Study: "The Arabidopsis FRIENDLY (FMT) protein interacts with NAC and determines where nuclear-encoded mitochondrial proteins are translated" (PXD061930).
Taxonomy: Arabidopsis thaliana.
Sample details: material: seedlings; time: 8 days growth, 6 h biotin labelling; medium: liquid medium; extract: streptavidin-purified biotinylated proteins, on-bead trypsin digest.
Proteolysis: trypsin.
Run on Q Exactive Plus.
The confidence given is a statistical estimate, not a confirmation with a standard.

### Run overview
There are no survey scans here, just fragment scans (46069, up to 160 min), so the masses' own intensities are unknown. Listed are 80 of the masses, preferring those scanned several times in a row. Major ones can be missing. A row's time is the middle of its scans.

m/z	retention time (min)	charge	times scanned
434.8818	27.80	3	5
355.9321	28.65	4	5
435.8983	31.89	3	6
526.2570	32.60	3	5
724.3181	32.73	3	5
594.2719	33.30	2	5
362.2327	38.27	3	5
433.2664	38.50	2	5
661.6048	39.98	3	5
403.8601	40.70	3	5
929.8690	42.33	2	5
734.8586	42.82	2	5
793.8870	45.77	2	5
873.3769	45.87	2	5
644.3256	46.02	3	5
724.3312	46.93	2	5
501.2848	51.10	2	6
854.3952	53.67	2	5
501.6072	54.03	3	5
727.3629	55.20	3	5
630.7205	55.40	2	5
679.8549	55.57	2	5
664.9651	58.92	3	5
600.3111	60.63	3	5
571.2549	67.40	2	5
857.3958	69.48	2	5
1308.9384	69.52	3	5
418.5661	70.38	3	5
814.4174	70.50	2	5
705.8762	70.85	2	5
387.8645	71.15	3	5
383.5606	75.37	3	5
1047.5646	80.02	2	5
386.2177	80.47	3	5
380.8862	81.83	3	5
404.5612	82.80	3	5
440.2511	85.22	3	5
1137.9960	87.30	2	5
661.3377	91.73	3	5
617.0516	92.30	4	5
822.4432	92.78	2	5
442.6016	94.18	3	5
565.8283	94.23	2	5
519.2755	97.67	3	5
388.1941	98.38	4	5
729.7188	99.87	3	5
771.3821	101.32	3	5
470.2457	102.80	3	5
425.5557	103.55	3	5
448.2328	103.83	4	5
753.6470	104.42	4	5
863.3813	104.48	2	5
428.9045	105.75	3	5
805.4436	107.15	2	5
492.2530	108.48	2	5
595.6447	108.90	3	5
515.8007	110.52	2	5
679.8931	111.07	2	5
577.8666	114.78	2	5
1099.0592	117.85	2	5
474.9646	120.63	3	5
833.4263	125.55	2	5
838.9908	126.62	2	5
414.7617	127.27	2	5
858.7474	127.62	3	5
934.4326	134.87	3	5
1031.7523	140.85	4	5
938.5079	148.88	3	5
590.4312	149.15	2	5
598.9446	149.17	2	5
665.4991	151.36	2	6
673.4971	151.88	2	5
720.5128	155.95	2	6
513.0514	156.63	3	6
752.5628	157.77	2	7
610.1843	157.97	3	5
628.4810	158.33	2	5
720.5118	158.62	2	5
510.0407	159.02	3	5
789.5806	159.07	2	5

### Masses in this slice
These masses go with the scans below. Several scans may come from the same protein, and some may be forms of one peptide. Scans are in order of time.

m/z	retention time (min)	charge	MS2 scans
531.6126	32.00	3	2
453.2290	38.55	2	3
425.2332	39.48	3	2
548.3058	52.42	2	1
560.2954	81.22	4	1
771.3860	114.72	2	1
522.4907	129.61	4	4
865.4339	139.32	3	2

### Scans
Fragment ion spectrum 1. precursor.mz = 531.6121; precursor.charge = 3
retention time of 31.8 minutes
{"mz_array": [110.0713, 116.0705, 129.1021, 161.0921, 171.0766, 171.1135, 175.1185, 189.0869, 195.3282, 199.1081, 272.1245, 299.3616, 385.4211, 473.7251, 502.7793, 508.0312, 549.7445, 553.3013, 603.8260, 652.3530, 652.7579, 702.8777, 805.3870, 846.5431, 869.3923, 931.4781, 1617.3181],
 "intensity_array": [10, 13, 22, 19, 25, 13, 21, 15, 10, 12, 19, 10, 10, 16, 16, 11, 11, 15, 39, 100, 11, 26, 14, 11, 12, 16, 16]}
Explained peaks: 652.3530 is y12++ | 603.8260 is y11++ | 702.8777 is y13++ | 171.0766 is b2-H2O | 175.1185 is y1 | 161.0921 is a2 | 272.1245 is b3-H2O | 502.7793 is y9++ | 553.3013 is y10++ | 189.0869 is b2 | 171.1135 is int TP-CO | 199.1081 is int TP
Best match: STTPTTSTSRPVTTR [0.90]
Protein: Flocculation FLO11-like protein (AXX17_At3g08590, A0A384L0R7)

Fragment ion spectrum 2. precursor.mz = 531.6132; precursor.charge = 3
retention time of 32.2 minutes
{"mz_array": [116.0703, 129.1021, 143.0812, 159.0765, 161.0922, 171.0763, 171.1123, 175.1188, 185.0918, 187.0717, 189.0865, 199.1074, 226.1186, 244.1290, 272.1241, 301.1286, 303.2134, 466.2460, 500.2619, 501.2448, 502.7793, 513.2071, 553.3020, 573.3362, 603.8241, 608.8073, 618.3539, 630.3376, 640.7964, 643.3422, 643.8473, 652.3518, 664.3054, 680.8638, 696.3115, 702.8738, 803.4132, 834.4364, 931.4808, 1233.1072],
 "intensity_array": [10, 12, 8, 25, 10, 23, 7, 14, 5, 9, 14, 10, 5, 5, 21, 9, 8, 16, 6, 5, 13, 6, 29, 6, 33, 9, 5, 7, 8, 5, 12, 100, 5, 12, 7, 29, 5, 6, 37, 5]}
Same precursor as scan 1 and at about the same time. Recurring here: scan 1's b2, y1, y9++, y10++, y11++, y12++ and y13++.
Explained peaks: 652.3518 is y12++ | 603.8241 is y11++ | 702.8738 is y13++ | 553.3020 is y10++ | 171.0763 is b2-H2O | 272.1241 is b3-H2O | 175.1188 is y1 | 189.0865 is b2 | 502.7793 is y9++ | 199.1074 is int TP | 161.0922 is a2 | 608.8073 is b12++ | 171.1123 is int TP-CO | 573.3362 is y5 | 643.3422 is y12-H2O++
Best match: STTPTTSTSRPVTTR [0.99]
Protein: Flocculation FLO11-like protein (AXX17_At3g08590, A0A384L0R7)

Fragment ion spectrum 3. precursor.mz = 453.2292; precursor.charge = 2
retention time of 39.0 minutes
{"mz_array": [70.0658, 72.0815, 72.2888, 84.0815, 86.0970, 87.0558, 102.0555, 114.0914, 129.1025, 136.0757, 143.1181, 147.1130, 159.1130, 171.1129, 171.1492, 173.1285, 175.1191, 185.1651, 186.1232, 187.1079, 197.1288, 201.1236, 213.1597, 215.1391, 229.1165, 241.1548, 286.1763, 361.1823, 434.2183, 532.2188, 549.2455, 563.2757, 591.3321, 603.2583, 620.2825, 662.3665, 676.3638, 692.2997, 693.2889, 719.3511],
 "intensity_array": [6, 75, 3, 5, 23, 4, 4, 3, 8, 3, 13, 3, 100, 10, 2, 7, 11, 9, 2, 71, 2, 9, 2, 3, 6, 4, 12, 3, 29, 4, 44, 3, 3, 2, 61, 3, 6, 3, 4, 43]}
Explained peaks: 159.1130 is a2 | 72.0815 is immonium V | 187.1079 is b2 | 620.2825 is y6 | 549.2455 is y5 | 719.3511 is y7 | 434.2183 is y4 | 143.1181 is int VA-CO | 286.1763 is b3 | 175.1191 is y1 | 171.1129 is int VA | 532.2188 is y5-NH3 | 603.2583 is y6-NH3
Best match: SVVAN(deam)GMAR [0.99]
Protein: S-adenosylmethionine synthase 1 (SAM1, P23686) (or a close relative)

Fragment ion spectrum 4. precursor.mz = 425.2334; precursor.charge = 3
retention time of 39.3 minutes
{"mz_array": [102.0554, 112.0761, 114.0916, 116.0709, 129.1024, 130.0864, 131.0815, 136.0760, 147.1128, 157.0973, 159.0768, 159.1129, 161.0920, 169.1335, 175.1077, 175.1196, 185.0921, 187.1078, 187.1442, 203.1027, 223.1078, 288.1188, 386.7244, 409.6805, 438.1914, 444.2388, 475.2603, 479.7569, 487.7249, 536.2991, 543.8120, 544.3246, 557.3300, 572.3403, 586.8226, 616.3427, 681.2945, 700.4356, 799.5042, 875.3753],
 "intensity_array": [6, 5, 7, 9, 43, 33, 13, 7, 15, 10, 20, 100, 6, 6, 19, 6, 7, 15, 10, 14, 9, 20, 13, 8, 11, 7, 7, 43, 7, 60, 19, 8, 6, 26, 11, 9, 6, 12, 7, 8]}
Explained peaks: 536.2991 is y10++ | 479.7569 is y9++ | 175.1077 is a2 | 203.1027 is b2 | 386.7244 is y7++ | 586.8226 is y11++ | 616.3427 is y6 | 444.2388 is y8++ | 185.0921 is b2-H2O | 175.1196 is y1
Best match: TTLADRPVSASR [0.99]
Protein: Flocculation FLO11-like protein (AXX17_At3g08590, A0A384L0R7)

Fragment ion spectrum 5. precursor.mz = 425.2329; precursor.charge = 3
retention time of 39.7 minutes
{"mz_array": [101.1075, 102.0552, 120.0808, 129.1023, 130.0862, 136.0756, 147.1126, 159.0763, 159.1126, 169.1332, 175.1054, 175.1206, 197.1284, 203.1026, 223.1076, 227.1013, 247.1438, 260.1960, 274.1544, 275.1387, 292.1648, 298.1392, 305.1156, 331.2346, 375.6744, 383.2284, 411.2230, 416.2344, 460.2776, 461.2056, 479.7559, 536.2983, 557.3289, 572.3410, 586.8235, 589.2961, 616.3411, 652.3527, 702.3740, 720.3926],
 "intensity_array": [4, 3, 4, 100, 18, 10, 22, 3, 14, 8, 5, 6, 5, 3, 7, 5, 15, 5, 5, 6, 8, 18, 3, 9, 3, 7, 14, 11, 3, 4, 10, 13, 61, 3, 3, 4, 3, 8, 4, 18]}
The same precursor as scan 4 and at about the same time. The peaks in common include scan 4's b2, y1, y6, y9++, y10++ and y11++.
Explained peaks: 536.2983 is y10++ | 479.7559 is y9++ | 175.1206 is y1 | 175.1054 is a2 | 203.1026 is b2 | 616.3411 is y6 | 586.8235 is y11++
Best match: TTLADRPVSASR [0.90]
Protein: Flocculation FLO11-like protein (AXX17_At3g08590, A0A384L0R7)

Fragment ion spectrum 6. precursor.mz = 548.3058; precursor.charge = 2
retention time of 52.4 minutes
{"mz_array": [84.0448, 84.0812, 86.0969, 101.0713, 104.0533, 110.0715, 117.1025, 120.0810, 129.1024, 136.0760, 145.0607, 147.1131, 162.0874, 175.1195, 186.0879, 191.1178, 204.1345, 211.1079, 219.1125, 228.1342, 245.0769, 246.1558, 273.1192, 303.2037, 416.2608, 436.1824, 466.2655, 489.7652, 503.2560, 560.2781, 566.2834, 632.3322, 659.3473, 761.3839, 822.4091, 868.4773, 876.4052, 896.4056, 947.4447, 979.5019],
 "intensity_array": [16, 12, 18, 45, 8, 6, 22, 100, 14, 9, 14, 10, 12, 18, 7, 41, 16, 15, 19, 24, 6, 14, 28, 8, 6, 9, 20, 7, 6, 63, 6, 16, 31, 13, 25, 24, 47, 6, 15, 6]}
Explained peaks: 101.0713 is immonium Q | 868.4773 is y8 | 228.1342 is b2 | 466.2655 is y4 | 86.0969 is immonium L/I | 84.0448 is immonium Q-NH3 | 204.1345 is y2 | 211.1079 is b2-NH3 | 129.1024 is y1-H2O | 84.0812 is immonium K-NH3 | 147.1131 is y1 | 136.0760 is immonium Y | 303.2037 is y3 | 489.7652 is y9-H2O++ | 979.5019 is y9-NH3
Best match: VQSTTIYVGK [0.99]
Protein: PME1 (AXX17_At4g13940, A0A178V019)
Further peaks fit a co-eluting peptide: FADESEQIR (2+, m/z 547.76): 175.1195 is y1 | 219.1125 is b2 | 416.2608 is y3 | 632.3322 is y5 | 761.3839 is y6 | 876.4052 is y7 | 947.4447 is y8

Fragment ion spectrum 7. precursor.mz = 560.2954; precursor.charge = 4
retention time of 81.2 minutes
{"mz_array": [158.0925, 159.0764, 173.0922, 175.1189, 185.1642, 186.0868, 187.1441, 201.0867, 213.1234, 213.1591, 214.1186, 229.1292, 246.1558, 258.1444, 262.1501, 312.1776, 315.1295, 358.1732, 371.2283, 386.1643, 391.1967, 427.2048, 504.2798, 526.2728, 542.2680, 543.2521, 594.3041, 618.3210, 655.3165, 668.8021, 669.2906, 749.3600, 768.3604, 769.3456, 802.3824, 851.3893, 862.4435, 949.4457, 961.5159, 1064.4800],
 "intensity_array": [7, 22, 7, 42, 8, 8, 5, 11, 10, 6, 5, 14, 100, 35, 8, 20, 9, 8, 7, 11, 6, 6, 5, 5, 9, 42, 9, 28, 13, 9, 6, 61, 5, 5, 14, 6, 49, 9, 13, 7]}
Explained peaks: no ion series assigned
Best match: no confident match
Several fragments fit a peptide of similar m/z: AAAEGNTDFFEVDHR (3+, m/z 560.25): 175.1189 is y1 | 214.1186 is b3 | 312.1776 is y2 | 427.2048 is y3 | 526.2728 is y4 | 655.3165 is y5 | 802.3824 is y6 | 1064.4800 is y8

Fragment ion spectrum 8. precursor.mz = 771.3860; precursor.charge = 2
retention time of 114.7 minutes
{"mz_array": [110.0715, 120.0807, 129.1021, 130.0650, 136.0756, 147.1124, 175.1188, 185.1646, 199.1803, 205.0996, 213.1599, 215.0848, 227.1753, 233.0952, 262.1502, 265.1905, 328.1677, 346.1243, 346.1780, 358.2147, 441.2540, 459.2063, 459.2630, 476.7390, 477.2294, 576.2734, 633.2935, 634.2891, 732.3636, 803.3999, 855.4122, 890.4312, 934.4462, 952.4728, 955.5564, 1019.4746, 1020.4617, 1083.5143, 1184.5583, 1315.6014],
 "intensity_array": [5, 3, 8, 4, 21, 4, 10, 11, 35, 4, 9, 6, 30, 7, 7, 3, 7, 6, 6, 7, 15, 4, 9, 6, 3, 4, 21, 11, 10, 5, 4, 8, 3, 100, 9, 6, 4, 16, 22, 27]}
Explained peaks: 952.4728 is y8 | 199.1803 is a2 | 227.1753 is b2 | 1315.6014 is y11 | 1184.5583 is y10 | 136.0756 is immonium Y | 1083.5143 is y9 | 441.2540 is b4-H2O | 175.1188 is y1 | 459.2630 is b4 | 233.0952 is int MT | 328.1677 is int IMT-H2O | 358.2147 is b3 | 215.0848 is int MT-H2O | 346.1780 is int IMT | 476.7390 is y8++ | 855.4122 is y7 | 205.0996 is int MT-CO
Best match: IIMTMPSYTSLER [0.99]
Protein: Bifunctional L-3-cyanoalanine synthase/cysteine synthase C1, mitochondrial (CYSC1, Q9S757)

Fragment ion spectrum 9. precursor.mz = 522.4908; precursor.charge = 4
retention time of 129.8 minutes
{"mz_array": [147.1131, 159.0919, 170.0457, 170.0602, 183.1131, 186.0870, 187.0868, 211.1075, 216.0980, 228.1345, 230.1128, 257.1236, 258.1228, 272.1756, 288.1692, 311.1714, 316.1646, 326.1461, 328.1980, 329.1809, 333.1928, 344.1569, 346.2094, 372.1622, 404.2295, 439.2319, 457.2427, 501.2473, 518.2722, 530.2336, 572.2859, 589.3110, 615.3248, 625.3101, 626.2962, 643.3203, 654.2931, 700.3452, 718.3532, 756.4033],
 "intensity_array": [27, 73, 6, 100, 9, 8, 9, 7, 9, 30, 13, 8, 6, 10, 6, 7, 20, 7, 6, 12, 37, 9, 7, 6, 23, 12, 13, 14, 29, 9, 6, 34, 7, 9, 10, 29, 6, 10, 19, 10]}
Explained peaks: no ion series assigned
Best match: unknown

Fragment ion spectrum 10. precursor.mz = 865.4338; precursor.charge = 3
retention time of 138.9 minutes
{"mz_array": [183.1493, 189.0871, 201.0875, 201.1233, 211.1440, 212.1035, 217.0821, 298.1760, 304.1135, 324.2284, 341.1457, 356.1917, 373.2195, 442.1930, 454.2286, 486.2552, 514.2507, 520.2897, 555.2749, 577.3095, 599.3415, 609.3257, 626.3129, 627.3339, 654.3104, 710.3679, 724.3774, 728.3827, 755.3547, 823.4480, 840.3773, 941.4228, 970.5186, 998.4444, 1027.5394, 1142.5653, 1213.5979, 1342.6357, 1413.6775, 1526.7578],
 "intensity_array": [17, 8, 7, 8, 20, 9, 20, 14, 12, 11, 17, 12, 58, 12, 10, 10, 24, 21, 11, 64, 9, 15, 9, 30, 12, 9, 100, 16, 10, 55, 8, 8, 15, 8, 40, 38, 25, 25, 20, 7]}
Explained peaks: 724.3774 is y6 | 577.3095 is y5 | 373.2195 is y3 | 823.4480 is y7 | 1027.5394 is y9 | 1142.5653 is y10 | 627.3339 is b6 | 1342.6357 is y12 | 1213.5979 is y11 | 514.2507 is b5 | 520.2897 is y4 | 217.0821 is b2 | 1413.6775 is y13 | 211.1440 is int PI | 183.1493 is int PI-CO | 341.1457 is int PNE | 728.3827 is b7 | 970.5186 is y8 | 609.3257 is b6-H2O | 298.1760 is int SPI | 442.1930 is int TPNE | 654.3104 is int PNELAE | 356.1917 is y3-NH3 | 304.1135 is b3 | 324.2284 is int PII | 454.2286 is int PNEL | 486.2552 is a5 | 212.1035 is int PN | 710.3679 is b7-H2O | 599.3415 is a6 | 189.0871 is a2 | 201.0875 is int AE | 1526.7578 is y14
Best match: SESPIITPNELAEADGFVFGFPTR [0.99]
Protein: NAD(P)H dehydrogenase (quinone) FQR1 (FQR1, Q9LSQ5)

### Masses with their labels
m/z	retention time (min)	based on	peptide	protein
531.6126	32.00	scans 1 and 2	STTPTTSTSRPVTTR	Flocculation FLO11-like protein (A0A384L0R7)
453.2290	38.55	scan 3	SVVAN(deam)GMAR	SAM1 (or a close relative)
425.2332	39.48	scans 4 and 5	TTLADRPVSASR	Flocculation FLO11-like protein (A0A384L0R7)
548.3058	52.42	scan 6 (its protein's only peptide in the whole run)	VQSTTIYVGK	PME1 (A0A178V019) (rests on one peptide)
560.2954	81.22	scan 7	unlabelled	-
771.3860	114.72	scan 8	IIMTMPSYTSLER	CYSC1
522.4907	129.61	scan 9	unlabelled	-
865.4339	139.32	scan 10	SESPIITPNELAEADGFVFGFPTR	FQR1

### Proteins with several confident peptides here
- Scans 1, 2, 4 and 5: 2 peptides of Flocculation FLO11-like protein (AXX17_At3g08590, A0A384L0R7). These scans cover residues 166-180 and 313-324 of its 541 residues.